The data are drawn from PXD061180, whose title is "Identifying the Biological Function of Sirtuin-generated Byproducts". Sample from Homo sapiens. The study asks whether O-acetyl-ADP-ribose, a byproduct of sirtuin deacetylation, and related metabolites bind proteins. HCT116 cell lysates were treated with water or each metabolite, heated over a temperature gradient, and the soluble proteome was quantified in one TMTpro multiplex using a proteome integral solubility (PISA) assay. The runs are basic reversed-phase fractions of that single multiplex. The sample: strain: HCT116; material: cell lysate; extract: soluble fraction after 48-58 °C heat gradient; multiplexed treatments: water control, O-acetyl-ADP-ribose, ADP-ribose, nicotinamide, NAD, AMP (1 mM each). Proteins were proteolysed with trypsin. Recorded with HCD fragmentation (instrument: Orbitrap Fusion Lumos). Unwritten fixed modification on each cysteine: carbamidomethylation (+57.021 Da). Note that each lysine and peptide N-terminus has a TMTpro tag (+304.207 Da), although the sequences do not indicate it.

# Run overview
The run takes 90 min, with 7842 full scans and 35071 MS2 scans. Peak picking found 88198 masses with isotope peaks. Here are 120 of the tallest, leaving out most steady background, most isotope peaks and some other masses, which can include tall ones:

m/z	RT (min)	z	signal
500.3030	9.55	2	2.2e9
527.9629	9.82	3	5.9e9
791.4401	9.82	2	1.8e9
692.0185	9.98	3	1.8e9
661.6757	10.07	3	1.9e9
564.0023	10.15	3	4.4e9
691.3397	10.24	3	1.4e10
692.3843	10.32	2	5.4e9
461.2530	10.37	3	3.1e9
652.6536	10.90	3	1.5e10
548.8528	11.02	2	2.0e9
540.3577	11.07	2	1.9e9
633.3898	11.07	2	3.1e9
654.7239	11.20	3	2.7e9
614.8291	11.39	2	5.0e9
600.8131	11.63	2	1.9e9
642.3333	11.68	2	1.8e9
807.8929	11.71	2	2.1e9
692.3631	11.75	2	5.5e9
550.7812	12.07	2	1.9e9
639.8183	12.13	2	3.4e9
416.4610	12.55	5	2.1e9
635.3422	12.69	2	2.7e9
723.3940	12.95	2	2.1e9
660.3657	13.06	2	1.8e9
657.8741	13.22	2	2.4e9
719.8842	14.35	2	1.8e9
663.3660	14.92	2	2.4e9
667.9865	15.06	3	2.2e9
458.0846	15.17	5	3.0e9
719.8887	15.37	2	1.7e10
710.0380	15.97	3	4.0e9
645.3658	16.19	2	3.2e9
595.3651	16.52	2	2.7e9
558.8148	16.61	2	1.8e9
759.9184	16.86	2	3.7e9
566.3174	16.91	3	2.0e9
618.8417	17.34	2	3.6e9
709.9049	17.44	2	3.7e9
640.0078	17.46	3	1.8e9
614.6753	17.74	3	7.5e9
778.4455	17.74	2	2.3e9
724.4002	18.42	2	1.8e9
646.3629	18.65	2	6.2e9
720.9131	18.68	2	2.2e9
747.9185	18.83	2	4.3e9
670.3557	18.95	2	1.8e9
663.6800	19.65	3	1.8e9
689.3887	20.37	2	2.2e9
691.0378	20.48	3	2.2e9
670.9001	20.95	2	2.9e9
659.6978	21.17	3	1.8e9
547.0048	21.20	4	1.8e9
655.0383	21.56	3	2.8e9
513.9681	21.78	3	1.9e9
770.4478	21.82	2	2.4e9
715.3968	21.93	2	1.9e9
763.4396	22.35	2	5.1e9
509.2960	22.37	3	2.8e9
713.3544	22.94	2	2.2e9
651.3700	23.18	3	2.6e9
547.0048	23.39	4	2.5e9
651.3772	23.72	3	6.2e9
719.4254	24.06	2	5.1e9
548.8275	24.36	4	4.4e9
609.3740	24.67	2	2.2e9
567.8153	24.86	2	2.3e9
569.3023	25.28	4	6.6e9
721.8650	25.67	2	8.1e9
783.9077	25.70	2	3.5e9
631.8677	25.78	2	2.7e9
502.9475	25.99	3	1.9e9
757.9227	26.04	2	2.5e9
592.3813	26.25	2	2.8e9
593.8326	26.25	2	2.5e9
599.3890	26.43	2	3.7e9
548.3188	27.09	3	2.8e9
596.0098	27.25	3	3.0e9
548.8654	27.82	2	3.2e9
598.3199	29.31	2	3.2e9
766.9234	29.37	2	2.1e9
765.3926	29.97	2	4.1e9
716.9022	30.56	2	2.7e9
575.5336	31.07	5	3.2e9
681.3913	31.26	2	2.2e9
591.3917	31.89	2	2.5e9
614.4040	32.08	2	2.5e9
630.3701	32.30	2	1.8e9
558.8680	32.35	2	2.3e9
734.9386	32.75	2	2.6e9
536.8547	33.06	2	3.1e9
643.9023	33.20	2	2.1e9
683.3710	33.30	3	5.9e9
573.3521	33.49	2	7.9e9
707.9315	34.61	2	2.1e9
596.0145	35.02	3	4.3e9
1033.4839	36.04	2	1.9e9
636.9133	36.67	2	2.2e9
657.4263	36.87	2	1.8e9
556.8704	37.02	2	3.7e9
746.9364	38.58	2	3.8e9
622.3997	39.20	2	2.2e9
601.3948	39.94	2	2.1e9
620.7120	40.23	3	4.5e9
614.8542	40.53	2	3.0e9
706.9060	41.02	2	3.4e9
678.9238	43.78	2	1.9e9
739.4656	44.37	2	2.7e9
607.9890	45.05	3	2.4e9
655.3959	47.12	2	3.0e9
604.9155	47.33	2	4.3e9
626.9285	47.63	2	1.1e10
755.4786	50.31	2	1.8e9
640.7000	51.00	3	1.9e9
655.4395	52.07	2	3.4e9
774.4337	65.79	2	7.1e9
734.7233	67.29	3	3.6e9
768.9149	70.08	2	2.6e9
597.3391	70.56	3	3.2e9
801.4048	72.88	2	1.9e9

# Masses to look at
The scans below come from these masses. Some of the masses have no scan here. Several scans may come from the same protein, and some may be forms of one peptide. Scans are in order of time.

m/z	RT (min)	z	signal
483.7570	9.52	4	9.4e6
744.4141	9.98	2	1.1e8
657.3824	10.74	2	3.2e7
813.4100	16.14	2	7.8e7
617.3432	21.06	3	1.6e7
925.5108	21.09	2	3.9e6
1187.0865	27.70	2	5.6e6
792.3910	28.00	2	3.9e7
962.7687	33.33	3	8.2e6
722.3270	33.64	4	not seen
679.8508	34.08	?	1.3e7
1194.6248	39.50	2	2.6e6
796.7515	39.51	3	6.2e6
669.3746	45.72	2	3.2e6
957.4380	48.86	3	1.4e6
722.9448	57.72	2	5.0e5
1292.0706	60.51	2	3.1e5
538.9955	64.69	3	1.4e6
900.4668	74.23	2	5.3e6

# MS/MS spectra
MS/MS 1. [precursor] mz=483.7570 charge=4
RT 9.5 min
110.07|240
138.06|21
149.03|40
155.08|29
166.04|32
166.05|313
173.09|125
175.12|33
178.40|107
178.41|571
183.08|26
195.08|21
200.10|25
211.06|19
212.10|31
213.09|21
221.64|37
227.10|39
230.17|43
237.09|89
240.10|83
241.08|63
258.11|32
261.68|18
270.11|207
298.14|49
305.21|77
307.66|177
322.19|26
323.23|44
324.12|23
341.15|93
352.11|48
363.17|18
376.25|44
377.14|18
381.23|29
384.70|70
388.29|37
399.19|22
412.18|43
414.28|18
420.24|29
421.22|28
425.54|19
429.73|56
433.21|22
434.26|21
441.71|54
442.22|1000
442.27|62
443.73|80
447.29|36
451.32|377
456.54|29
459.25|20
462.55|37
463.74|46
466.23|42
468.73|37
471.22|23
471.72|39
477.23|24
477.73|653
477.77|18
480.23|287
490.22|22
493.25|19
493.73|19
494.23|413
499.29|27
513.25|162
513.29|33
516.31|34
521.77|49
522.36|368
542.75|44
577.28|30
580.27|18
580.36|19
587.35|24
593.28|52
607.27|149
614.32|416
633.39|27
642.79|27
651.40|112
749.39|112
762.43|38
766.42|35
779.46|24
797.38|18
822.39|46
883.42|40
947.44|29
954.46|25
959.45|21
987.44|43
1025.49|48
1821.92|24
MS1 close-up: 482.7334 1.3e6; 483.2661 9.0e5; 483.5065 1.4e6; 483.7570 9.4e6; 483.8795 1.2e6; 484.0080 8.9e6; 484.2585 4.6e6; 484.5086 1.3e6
Candidate peptides:
* HGDPGDAAQQEAK (confidence 99%)
Identified fragments: 442.22 b6++, 477.73 b7++, 614.32 b3, 451.32 y1, 522.36 y2, 110.07 H immonium, 270.11 internal GDP, 307.66 b3++, 513.25 b8++, 651.40 y3, 341.15 internal PGDA, 240.10 internal QE-H2O, 305.21 intact tag, 384.70 b5++, 442.27 b1, 1025.49 b8, 412.18 internal PGDAA, 883.42 b6, 762.43 y4-NH3, 221.64 b1++, 468.73 b7-H2O++, 258.11 internal QE, 577.28 b9++, 155.08 internal PG, 381.23 y4-H2O++, 633.39 y3-H2O, 499.29 b2, 954.46 b7, 200.10 internal AQ, 779.46 y4, 433.21 b6-H2O++, 213.09 internal DP, 414.28 a1, 261.68 y2++

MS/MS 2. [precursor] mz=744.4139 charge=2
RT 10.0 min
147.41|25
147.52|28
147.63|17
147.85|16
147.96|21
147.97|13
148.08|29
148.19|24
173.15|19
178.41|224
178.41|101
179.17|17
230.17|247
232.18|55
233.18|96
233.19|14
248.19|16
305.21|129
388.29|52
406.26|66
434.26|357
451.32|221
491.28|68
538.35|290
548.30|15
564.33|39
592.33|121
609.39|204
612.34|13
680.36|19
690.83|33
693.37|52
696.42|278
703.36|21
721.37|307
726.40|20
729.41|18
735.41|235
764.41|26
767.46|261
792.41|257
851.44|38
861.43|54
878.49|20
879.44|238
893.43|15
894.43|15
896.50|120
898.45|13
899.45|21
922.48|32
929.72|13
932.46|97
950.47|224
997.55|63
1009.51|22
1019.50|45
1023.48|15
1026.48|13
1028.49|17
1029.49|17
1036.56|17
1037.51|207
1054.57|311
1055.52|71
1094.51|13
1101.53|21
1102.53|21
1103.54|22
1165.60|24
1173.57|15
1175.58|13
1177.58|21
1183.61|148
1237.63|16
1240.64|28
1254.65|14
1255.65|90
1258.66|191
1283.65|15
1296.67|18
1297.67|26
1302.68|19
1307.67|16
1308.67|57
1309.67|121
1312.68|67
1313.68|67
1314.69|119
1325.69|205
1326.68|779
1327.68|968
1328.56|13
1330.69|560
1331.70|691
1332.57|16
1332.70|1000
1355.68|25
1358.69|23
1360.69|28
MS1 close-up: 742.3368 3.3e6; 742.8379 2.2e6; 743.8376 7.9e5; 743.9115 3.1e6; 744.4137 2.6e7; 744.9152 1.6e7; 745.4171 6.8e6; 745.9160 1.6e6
Candidate peptides:
* EGTEASASK (confidence 99%)
Identified fragments: 434.26 b1, 1054.57 y8, 721.37 b4, 538.35 y2, 696.42 y4, 767.46 y5, 792.41 b5, 879.44 b6, 735.41 prec-H2O++, 950.47 b7, 451.32 y1, 1037.51 b8, 609.39 y3, 305.21 intact tag, 592.33 b3, 896.50 y6, 932.46 b7-H2O, 491.28 b2, 406.26 a1, 997.55 y7, 861.43 b6-H2O, 693.37 a4, 1019.50 b8-H2O, 564.33 a3, 851.44 a6, 922.48 a7, 764.41 a5, 1009.51 a8, 703.36 b4-H2O, 878.49 y6-H2O, 1036.56 y8-H2O

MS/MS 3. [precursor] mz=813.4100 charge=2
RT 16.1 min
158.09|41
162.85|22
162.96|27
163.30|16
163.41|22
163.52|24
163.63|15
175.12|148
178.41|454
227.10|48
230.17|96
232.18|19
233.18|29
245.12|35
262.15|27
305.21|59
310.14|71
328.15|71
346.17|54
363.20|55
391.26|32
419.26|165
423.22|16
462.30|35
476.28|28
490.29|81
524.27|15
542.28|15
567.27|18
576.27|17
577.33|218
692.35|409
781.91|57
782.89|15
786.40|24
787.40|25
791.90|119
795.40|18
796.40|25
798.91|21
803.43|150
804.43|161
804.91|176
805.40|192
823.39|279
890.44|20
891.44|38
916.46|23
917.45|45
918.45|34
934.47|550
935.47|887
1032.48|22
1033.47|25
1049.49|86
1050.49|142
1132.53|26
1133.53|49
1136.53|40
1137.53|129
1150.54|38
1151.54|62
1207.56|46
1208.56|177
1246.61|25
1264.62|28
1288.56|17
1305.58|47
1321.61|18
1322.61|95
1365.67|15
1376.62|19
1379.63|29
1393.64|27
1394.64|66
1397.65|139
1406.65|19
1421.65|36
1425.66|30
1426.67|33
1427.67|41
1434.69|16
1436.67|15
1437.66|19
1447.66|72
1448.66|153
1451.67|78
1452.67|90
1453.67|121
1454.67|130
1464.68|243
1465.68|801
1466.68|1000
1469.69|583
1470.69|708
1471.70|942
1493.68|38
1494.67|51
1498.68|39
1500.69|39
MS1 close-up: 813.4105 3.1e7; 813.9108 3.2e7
Candidate peptides:
* NASDMPETITSR (confidence 99%)
Identified fragments: 934.47 y8, 692.35 b4, 823.39 b5, 577.33 b3, 419.26 b1, 803.43 y7, 175.12 y1, 1049.49 b7, 490.29 b2, 310.14 internal PET-H2O, 328.15 internal PET, 305.21 intact tag, 363.20 y3, 346.17 y3-NH3, 1207.56 y11, 158.09 y1-NH3, 1136.53 y10, 1150.54 b8, 245.12 y2-NH3, 462.30 a2, 391.26 a1, 476.28 y4, 262.15 y2, 1132.53 b8-H2O, 786.40 y7-NH3, 916.46 y8-H2O, 795.40 a5, 1434.69 b11-NH3, 542.28 internal PETIT

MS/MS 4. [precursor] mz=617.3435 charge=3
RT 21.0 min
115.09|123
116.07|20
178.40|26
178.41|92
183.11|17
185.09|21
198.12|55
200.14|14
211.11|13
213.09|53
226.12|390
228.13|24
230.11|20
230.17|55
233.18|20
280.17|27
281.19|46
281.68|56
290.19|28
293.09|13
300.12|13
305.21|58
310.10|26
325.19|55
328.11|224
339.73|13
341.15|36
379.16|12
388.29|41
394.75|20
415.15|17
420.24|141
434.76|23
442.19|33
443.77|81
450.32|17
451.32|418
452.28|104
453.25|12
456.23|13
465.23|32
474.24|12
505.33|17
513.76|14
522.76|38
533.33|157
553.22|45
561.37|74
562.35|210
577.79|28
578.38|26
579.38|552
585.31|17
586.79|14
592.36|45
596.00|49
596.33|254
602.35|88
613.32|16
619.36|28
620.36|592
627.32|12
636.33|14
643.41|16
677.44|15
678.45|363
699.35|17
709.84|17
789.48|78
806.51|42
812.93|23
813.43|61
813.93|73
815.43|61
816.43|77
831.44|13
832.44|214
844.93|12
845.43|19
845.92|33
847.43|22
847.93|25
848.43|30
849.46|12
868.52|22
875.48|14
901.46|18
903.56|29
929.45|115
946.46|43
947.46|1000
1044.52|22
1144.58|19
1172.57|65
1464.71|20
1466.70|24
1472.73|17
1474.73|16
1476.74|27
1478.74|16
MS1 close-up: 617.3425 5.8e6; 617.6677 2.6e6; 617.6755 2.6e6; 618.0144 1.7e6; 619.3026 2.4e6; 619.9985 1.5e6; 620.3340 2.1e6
Candidate peptides:
* DLSPDDPQVQK (confidence 99%)
Identified fragments: 947.46 b6, 620.36 b3, 579.38 y2, 451.32 y1, 226.12 internal PQ, 678.45 y3, 328.11 internal PDD, 832.44 b5, 562.35 y2-NH3, 533.33 b2, 420.24 b1, 929.45 b6-H2O, 452.28 y5++, 602.35 b3-H2O, 443.77 y5-NH3++, 789.48 y4-NH3, 561.37 y2-H2O, 1172.57 b8, 305.21 intact tag, 281.68 y2-NH3++, 198.12 internal PQ-CO, 325.19 internal PQV, 213.09 internal PD, 592.36 a3, 553.22 internal PDDPQ, 806.51 y4, 341.15 internal DPQ, 903.56 y5, 290.19 y2++, 228.13 internal QV, 1044.52 b7, 185.09 internal SP, 1144.58 a8, 415.15 internal SPDD, 505.33 a2, 200.14 internal QV-CO, 300.12 internal SPD, 339.73 y3++, 453.25 internal PQVQ

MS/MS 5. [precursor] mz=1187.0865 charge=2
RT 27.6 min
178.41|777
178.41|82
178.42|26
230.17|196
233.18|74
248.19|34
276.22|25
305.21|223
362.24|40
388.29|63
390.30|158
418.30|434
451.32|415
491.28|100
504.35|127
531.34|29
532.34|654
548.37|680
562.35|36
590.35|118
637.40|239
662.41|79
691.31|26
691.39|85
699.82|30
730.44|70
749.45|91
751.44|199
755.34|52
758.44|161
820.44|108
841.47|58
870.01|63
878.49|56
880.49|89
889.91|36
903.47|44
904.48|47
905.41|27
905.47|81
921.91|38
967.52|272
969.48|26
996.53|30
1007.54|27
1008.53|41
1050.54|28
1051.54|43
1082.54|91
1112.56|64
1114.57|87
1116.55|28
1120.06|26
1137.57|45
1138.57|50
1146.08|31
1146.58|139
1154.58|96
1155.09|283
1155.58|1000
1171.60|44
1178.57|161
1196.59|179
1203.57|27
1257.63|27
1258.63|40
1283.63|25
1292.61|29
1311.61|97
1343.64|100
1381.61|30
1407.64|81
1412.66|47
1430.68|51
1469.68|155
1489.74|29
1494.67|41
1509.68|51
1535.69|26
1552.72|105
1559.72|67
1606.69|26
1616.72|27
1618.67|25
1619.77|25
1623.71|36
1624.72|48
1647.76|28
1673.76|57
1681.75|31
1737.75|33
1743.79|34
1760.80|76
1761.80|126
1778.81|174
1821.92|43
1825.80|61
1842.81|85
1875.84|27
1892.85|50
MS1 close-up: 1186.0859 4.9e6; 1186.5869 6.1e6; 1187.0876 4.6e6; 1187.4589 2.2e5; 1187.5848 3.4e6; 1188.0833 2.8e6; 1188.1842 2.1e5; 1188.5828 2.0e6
Candidate peptides:
* GEVTEM[+15.9949]FSYEESNPK selected as M+2 (confidence 99%)
Identified fragments: 548.37 y2, 451.32 y1, 305.21 intact tag, 590.35 b3, 820.44 b5, 491.28 b2, 749.45 y4, 691.39 b4, 905.47 b6-CH4SO iso2, 662.41 y3, 878.49 y5, 1138.57 b8-CH4SO iso1, 904.48 b6-CH4SO iso1, 1137.57 b8-CH4SO, 903.47 b6-CH4SO, 1051.54 b7-CH4SO iso1, 1008.53 y6 iso1, 1258.63 y8 iso1, 362.24 b1, 562.35 a3, 1050.54 b7-CH4SO, 1257.63 y8, 1007.54 y6

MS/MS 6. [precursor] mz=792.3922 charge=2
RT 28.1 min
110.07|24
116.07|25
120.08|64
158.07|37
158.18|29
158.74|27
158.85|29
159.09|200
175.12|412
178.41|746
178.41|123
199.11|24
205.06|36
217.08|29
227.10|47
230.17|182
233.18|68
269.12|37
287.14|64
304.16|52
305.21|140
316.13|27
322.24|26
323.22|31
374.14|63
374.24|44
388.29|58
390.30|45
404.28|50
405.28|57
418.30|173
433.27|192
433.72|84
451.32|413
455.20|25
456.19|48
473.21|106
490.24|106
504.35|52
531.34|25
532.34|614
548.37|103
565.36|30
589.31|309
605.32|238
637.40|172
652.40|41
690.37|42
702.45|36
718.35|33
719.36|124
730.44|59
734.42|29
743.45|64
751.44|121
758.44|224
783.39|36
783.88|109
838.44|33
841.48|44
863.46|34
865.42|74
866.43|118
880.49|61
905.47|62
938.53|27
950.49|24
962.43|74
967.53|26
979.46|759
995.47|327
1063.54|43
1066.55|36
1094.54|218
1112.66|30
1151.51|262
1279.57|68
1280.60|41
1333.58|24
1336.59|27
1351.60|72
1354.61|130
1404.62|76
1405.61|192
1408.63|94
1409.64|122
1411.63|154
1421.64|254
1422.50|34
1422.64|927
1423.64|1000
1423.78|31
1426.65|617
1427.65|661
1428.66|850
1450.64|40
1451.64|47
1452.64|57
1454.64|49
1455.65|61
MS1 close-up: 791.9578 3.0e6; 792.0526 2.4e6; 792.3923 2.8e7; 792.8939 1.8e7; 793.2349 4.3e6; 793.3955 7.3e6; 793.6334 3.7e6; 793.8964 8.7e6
Candidate peptides:
* QGDNFEVWER (confidence 99%)
Identified fragments: 979.46 y7, 175.12 y1, 995.47 b6, 589.31 y4, 1151.51 y9, 605.32 b3, 1094.54 b7, 159.09 W immonium, 433.27 b1, 305.21 intact tag, 719.36 b4, 866.43 b5, 783.88 prec-NH3++, 490.24 y3, 473.21 y3-NH3, 865.42 y6, 962.43 y7-NH3, 287.14 y2-NH3, 120.08 F immonium, 405.28 a1, 304.16 y2, 1066.55 a7, 783.39 prec-H2O++, 718.35 y5, 838.44 a5

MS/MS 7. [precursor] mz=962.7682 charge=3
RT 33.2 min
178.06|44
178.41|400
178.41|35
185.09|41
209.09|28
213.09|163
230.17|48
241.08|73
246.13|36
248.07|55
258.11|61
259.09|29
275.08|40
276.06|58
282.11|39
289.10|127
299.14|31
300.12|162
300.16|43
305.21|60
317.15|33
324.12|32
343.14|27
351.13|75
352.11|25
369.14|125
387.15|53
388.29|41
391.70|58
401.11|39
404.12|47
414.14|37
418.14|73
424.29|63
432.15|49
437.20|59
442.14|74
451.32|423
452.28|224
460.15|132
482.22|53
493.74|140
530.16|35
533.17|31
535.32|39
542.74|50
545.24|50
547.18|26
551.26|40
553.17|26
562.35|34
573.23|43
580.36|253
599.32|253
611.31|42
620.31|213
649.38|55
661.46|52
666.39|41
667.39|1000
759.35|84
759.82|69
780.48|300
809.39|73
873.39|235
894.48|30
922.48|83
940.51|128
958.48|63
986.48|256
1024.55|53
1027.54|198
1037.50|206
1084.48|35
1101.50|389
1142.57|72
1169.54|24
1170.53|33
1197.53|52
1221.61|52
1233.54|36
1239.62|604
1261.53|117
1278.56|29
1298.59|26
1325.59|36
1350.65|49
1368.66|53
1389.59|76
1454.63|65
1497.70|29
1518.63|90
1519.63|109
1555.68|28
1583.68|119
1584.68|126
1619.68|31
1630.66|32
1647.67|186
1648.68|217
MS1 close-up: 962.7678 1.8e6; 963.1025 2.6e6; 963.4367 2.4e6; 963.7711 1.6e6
Candidate peptides:
* FM[+15.9949]CNLDCQEEPDSCISEK (confidence 99%)
Identified fragments: 667.39 y3, 1239.62 y8, 451.32 y1, 1101.50 b6, 780.48 y4, 986.48 b5, 599.32 b2, 580.36 y2, 873.39 b4, 452.28 b1, 1648.68 b10 iso1, 620.31 y8++, 1037.50 b6-CH4SO, 1027.54 y6, 1647.67 b10, 213.09 internal PD, 300.12 internal PDS, 460.15 internal PDSC, 940.51 y5, 289.10 internal CQ, 1584.68 b10-CH4SO iso1, 369.14 internal QEE-H2O, 1583.68 b10-CH4SO, 1261.53 b7, 1519.63 b9 iso1, 1518.63 b9, 759.35 b3, 922.48 b5-CH4SO, 1389.59 b8, 241.08 internal EE-H2O, 418.14 internal CQE, 809.39 b4-CH4SO, 1142.57 y7, 1454.63 b9-CH4SO, 424.29 a1, 958.48 a5, 258.11 internal QE, 305.21 intact tag, 276.06 internal DC, 248.07 internal SC, 649.38 y3-H2O, 387.15 internal QEE, 1368.66 y9, 1197.53 b7-CH4SO, 1221.61 y8-H2O, 1350.65 y9-H2O, 404.12 internal DCQ, 573.23 internal PDSCI, 611.31 y8-H2O++, 185.09 internal PD-CO, 275.08 internal CN, 535.32 b2-CH4SO, 282.11 internal PDS-H2O, 1325.59 b8-CH4SO, 1233.54 a7, 1084.48 b6-NH3, 562.35 y2-H2O, 1630.66 b10-NH3, 533.17 internal DCQE, 1619.68 a10, 259.09 internal EE, 1497.70 y10, 547.18 internal CQEE

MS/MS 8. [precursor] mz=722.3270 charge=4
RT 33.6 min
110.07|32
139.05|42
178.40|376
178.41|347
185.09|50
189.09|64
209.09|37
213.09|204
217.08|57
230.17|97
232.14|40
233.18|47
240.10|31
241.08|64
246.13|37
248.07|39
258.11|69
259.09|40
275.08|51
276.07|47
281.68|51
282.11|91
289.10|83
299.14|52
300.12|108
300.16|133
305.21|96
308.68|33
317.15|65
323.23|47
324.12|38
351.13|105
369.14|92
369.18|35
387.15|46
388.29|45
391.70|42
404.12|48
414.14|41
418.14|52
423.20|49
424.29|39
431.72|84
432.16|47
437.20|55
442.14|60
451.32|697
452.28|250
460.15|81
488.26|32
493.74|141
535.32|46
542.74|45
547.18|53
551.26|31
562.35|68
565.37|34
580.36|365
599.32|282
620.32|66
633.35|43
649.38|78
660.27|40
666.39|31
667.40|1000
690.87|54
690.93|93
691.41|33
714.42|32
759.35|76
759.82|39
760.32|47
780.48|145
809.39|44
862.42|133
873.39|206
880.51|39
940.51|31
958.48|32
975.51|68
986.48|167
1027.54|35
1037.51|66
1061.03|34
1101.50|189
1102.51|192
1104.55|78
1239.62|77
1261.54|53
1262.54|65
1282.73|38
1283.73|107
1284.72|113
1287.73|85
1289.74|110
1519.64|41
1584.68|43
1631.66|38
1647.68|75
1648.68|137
The same neutral mass as scan 7, in a different charge state and at about the same time. Shared peaks include that scan's y1, y2, y3, y4, y5, y6, y8 and y8++.
Candidate peptides:
* FM[+15.9949]CNLDCQEEPDSCISEK (confidence 99%)
Identified fragments: 667.40 y3, 451.32 y1, 580.36 y2, 599.32 b2, 452.28 b1, 873.39 b4, 213.09 internal PD, 1102.51 b6 iso1, 1101.50 b6, 986.48 b5, 780.48 y4, 1648.68 b10 iso1, 300.12 internal PDS, 305.21 intact tag, 369.14 internal QEE-H2O, 282.11 internal PDS-H2O, 289.10 internal CQ, 460.15 internal PDSC, 649.38 y3-H2O, 1239.62 y8, 759.35 b3, 1647.68 b10, 258.11 internal QE, 562.35 y2-H2O, 620.32 y8++, 1037.51 b6-CH4SO, 1262.54 b7 iso1, 189.09 internal SE-CO, 241.08 internal EE-H2O, 217.08 internal SE, 547.18 internal CQEE, 1261.54 b7, 418.14 internal CQE, 275.08 internal CN, 281.68 y2-H2O++, 185.09 internal PD-CO, 404.12 internal DCQ, 276.07 internal DC, 387.15 internal QEE, 535.32 b2-CH4SO, 809.39 b4-CH4SO, 259.09 internal EE, 660.27 internal PDSCIS, 424.29 a1, 248.07 internal SC, 1027.54 y6, 958.48 a5, 240.10 internal QE-H2O, 940.51 y5

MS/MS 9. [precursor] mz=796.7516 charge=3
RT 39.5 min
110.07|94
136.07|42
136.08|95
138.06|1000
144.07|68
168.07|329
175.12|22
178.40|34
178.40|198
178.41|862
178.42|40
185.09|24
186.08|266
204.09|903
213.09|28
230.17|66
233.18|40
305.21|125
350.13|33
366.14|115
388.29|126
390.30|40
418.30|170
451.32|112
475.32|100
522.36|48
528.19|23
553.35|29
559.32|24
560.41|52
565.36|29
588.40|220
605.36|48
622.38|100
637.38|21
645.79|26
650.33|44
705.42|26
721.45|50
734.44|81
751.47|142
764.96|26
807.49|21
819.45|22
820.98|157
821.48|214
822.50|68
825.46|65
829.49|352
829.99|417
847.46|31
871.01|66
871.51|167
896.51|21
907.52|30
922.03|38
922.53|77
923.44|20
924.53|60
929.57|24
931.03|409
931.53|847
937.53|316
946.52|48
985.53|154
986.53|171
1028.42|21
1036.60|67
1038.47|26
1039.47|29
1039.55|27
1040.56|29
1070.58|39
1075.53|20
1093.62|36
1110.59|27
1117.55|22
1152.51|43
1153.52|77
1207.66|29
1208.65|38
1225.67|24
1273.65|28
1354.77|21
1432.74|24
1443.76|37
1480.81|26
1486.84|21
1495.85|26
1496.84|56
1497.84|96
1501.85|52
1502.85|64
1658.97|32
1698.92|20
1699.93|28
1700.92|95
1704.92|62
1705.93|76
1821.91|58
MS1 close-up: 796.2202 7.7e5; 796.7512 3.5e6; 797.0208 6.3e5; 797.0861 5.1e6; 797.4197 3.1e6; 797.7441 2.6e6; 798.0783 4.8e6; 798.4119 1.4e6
Candidate peptides:
* LGIYADVGN[+730.2644]K (confidence 90%)
Identified fragments: 138.06 ox HexNAc fragment, 204.09 ox HexNAc, 931.53 Y1++ iso1, 829.99 Y0++ iso1, 931.03 Y1++, 829.49 Y0++, 168.07 ox HexNAc-2H2O, 937.53 b6, 186.08 ox HexNAc-H2O, 588.40 b3, 418.30 b1, 751.47 b4, 305.21 intact tag, 366.14 ox HexHexNAc, 451.32 y1, 475.32 b2, 622.38 y3, 136.08 Y immonium, 144.07 ox HexNAc fragment, 822.50 b5, 1036.60 b7, 560.41 a3, 721.45 y4, 605.36 y3-NH3, 390.30 a1, 1070.58 y7, 1093.62 b8, 350.13 internal YAD, 907.52 y6, 565.36 y2, 1207.66 b9, 528.19 ox Hex2HexNAc, 819.45 y5-NH3

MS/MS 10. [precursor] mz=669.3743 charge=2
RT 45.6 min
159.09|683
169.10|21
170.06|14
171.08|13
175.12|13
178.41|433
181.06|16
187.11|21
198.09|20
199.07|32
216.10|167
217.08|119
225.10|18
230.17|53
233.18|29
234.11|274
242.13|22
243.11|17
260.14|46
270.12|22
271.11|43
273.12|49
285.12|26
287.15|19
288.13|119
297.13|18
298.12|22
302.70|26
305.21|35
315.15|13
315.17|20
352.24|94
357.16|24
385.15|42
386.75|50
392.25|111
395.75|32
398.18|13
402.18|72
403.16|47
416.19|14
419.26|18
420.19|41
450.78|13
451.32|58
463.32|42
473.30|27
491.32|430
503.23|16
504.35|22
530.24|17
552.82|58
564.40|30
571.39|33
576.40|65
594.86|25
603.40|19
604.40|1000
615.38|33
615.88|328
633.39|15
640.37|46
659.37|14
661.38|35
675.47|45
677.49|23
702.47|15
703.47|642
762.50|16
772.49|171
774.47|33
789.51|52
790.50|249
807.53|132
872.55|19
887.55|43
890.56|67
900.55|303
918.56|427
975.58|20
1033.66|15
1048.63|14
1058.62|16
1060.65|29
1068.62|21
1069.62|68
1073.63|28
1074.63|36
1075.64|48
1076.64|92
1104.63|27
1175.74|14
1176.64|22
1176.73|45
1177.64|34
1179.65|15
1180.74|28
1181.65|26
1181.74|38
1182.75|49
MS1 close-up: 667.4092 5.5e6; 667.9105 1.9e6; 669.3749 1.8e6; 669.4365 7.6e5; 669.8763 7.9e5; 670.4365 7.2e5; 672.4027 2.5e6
Candidate peptides:
* SVIVSQWTN (confidence 99%)
Identified fragments: 604.40 b3, 159.09 W immonium, 703.47 b4, 491.32 b2, 918.56 b6, 900.55 b6-H2O, 234.11 y2, 790.50 b5, 772.49 b5-H2O, 216.10 y2-H2O, 288.13 internal WT, 217.08 y2-NH3, 392.25 b1, 1076.64 a7, 402.18 y3-H2O, 890.56 a6, 576.40 a3, 403.16 y3-NH3, 260.14 internal WT-CO, 675.47 a4, 463.32 a2, 420.19 y3, 305.21 intact tag, 473.30 b2-H2O, 1104.63 b7, 270.12 internal WT-H2O, 187.11 internal VS, 169.10 internal VS-H2O, 315.17 internal VSQ, 287.15 internal QW-CO, 530.24 y4-H2O, 503.23 internal SQWT, 762.50 a5, 416.19 internal QWT, 315.15 internal QW, 398.18 internal QWT-H2O

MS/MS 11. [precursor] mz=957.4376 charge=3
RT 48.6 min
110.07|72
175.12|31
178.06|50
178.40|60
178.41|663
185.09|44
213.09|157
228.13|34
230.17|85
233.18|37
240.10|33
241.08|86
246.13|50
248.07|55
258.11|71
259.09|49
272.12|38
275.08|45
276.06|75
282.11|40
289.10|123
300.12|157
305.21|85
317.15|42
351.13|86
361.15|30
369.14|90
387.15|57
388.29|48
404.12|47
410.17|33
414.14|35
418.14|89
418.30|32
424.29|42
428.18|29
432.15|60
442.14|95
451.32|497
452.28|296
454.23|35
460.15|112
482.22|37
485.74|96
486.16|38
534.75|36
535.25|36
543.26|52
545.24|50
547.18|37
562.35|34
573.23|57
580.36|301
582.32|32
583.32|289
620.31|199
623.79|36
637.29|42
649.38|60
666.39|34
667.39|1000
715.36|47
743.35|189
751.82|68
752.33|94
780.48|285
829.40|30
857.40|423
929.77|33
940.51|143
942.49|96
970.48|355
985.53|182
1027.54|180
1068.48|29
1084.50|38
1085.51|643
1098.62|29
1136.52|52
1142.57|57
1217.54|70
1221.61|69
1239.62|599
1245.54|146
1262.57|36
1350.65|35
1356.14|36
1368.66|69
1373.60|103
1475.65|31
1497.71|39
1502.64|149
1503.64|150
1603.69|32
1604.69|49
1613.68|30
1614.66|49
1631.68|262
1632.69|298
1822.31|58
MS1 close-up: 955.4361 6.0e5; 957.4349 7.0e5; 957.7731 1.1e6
Relative to scan 8, this peptide measures about 15.99 Da lighter. The peaks in common include that scan's y1, y2, y3, y4, y5, y6, y8 and y8++. Shifted by that mass: scan 8's b2 to 583.32, b3 to 743.35, b4 to 857.40, b5 to 970.48, b6 to 1085.51.
Candidate peptides:
* FMCNLDCQEEPDSCISEK (confidence 99%)
Identified fragments: 667.39 y3, 1085.51 b6, 1239.62 y8, 451.32 y1, 857.40 b4, 970.48 b5, 580.36 y2, 1632.69 b10 iso1, 452.28 b1, 583.32 b2, 780.48 y4, 1631.68 b10, 620.31 y8++, 743.35 b3, 1027.54 y6, 213.09 internal PD, 300.12 internal PDS, 1503.64 b9 iso1, 1502.64 b9, 1245.54 b7, 940.51 y5, 289.10 internal CQ, 460.15 internal PDSC, 1373.60 b8, 942.49 a5, 369.14 internal QEE-H2O, 418.14 internal CQE, 241.08 internal EE-H2O, 305.21 intact tag, 276.06 internal DC, 258.11 internal QE, 1217.54 a7, 1368.66 y9, 1221.61 y8-H2O, 649.38 y3-H2O, 387.15 internal QEE, 573.23 internal PDSCI, 1142.57 y7, 248.07 internal SC, 1604.69 a10 iso1, 1614.66 b10-NH3, 259.09 internal EE, 715.36 a3, 404.12 internal DCQ, 275.08 internal CN, 185.09 internal PD-CO, 424.29 a1, 282.11 internal PDS-H2O, 1497.71 y10, 547.18 internal CQEE, 1350.65 y9-H2O, 562.35 y2-H2O, 228.13 internal NL, 240.10 internal QE-H2O, 1603.69 a10, 361.15 internal SCI, 829.40 a4, 1613.68 b10-H2O, 1068.48 b6-NH3

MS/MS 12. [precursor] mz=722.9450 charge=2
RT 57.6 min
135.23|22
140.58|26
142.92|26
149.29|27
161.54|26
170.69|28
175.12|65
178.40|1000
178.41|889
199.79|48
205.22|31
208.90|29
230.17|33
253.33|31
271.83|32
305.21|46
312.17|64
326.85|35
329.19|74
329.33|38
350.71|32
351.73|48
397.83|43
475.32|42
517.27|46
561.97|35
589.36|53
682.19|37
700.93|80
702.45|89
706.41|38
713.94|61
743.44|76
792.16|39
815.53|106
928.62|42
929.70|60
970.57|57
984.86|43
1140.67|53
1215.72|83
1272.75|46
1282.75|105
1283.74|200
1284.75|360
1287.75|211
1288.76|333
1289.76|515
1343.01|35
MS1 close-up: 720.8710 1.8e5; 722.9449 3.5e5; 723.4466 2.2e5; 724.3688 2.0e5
Candidate peptides:
* GINILISTPGR (confidence 90%)
Identified fragments: 815.53 b5, 702.45 b4, 743.44 y7, 329.19 y3, 175.12 y1, 312.17 y3-NH3, 713.94 prec-H2O++, 970.57 y9, 589.36 b3, 305.21 intact tag, 517.27 y5, 928.62 b6, 475.32 b2

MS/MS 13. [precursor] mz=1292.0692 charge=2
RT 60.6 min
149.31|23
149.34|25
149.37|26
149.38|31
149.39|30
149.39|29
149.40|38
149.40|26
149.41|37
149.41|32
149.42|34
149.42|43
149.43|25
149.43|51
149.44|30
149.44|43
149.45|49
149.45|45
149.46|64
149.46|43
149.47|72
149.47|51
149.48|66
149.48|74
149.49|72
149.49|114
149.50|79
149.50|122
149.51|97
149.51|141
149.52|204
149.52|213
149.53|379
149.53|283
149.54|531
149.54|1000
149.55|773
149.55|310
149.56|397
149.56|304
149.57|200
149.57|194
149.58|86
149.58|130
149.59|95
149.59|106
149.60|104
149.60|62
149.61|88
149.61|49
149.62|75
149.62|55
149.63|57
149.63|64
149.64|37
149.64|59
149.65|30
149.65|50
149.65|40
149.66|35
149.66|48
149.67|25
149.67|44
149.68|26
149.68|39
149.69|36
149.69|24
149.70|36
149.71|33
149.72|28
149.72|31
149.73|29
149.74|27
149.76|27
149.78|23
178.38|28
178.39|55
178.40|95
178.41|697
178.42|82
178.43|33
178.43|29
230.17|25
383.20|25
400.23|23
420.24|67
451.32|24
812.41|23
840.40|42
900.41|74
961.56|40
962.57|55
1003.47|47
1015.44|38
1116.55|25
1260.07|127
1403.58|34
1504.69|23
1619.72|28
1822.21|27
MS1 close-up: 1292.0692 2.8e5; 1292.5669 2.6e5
Candidate peptides:
* DAGYEYLCIDDCWM[+15.9949]APQR (confidence 90%)
Identified fragments: 1260.07 prec-CH4SO++, 900.41 y7-CH4SO, 420.24 b1, 1003.47 b6, 840.40 b5, 1015.44 y8-CH4SO, 1403.58 y11-CH4SO, 1619.72 b11, 1116.55 b7, 383.20 y3-NH3, 1504.69 b10, 400.23 y3, 812.41 a5

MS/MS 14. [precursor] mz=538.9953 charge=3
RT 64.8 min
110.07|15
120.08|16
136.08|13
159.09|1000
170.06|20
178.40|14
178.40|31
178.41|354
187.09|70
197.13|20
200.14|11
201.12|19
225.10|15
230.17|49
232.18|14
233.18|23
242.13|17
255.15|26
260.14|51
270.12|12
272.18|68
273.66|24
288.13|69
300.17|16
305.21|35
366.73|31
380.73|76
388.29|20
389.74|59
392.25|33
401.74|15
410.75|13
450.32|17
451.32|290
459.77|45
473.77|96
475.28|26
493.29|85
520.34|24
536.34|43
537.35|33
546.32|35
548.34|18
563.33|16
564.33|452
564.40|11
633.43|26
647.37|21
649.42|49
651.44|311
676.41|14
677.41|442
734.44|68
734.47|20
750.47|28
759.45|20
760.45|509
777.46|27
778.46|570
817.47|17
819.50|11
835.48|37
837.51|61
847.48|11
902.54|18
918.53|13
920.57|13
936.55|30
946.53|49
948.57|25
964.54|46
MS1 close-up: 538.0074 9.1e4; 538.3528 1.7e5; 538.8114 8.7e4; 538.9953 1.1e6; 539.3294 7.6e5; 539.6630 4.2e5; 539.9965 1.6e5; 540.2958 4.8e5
Candidate peptides:
* STALTWLSK (confidence 99%)
Identified fragments: 159.09 W immonium, 778.46 b5, 760.45 b5-H2O, 564.33 b3, 677.41 b4, 651.44 y3, 451.32 y1, 493.29 b2, 288.13 internal TW, 272.18 internal WL-CO, 837.51 y4, 260.14 internal TW-CO, 946.53 b6-H2O, 649.42 a4, 964.54 b6, 536.34 a3, 305.21 intact tag, 546.32 b3-H2O, 392.25 b1, 936.55 a6, 750.47 a5, 475.28 b2-H2O, 633.43 y3-H2O, 520.34 y2-H2O, 201.12 internal LS, 300.17 internal WL, 410.75 y4-NH3++, 270.12 internal TW-H2O, 819.50 y4-H2O

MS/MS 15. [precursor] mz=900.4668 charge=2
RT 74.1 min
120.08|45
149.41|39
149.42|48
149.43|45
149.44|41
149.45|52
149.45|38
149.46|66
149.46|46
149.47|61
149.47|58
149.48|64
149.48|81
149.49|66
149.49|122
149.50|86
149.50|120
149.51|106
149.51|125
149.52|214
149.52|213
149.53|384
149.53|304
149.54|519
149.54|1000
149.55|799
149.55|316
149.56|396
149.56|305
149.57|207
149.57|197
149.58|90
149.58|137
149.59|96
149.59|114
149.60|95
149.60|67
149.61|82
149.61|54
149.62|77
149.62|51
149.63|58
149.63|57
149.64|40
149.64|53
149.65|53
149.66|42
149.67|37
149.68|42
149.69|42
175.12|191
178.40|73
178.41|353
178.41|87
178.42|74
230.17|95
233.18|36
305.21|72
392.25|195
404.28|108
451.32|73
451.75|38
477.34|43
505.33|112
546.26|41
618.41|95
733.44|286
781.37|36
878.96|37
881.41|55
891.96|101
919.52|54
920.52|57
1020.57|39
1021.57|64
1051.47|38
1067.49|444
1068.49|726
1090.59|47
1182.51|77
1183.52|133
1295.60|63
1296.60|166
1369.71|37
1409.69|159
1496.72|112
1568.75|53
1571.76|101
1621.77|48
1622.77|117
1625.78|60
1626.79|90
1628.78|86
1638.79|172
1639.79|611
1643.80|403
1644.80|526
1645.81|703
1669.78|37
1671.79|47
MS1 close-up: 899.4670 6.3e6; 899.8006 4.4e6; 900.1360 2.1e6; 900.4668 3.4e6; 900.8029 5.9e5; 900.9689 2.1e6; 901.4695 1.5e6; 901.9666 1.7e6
Candidate peptides:
* SILDWTSFNQER (confidence 90%)
Identified fragments: 1067.49 y8, 733.44 b4, 392.25 b1, 175.12 y1, 505.33 b2, 618.41 b3, 1182.51 y9, 305.21 intact tag, 1295.60 y10, 920.52 b5 iso1, 881.41 y7, 919.52 b5, 120.08 F immonium, 477.34 a2, 546.26 y4, 1020.57 b6

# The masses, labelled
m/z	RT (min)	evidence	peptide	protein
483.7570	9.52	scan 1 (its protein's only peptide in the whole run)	HGDPGDAAQQEAK	PDCD5 (rests on one peptide)
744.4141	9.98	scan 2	EGTEASASK	HM13
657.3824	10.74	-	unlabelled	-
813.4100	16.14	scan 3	NASDMPETITSR	HM13
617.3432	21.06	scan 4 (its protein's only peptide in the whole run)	DLSPDDPQVQK	CST6 (rests on one peptide)
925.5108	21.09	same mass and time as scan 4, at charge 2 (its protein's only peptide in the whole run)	DLSPDDPQVQK	CST6 (rests on one peptide)
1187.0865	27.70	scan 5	GEVTEM[+15.9949]FSYEESNPK selected as M+2	HM13
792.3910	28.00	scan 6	QGDNFEVWER	GLA
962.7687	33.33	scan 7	FM[+15.9949]CNLDCQEEPDSCISEK	GLA
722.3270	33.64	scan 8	FM[+15.9949]CNLDCQEEPDSCISEK	GLA
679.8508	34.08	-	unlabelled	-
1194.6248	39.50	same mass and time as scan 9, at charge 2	LGIYADVGN[+730.2644]K	GLA
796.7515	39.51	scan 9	LGIYADVGN[+730.2644]K	GLA
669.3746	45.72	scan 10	SVIVSQWTN	TTF2
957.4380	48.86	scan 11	FMCNLDCQEEPDSCISEK	GLA
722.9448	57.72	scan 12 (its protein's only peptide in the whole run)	GINILISTPGR	DDX31 (rests on one peptide)
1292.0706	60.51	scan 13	DAGYEYLCIDDCWM[+15.9949]APQR	GLA
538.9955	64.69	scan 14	STALTWLSK	TTF2
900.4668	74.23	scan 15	SILDWTSFNQER	GLA

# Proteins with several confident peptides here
- Scans 2, 3 and 5: 3 peptides of Signal peptide peptidase (HM13, Q8TCT9). These scans cover residues 62-73, 338-352 and 362-370 of its 377 residues.
- Scans 6, 7, 8, 9, 11, 13 and 15: 5 peptides of Alpha-galactosidase A (GLA, P06280). These scans cover residues 50-67, 83-100, 131-140, 241-252 and 333-342 of its 429 residues.
- Scans 10 and 14: 2 peptides of Transcription termination factor 2 (TTF2, Q9UNY4). These scans cover residues 625-633 and 1012-1020 of its 1162 residues.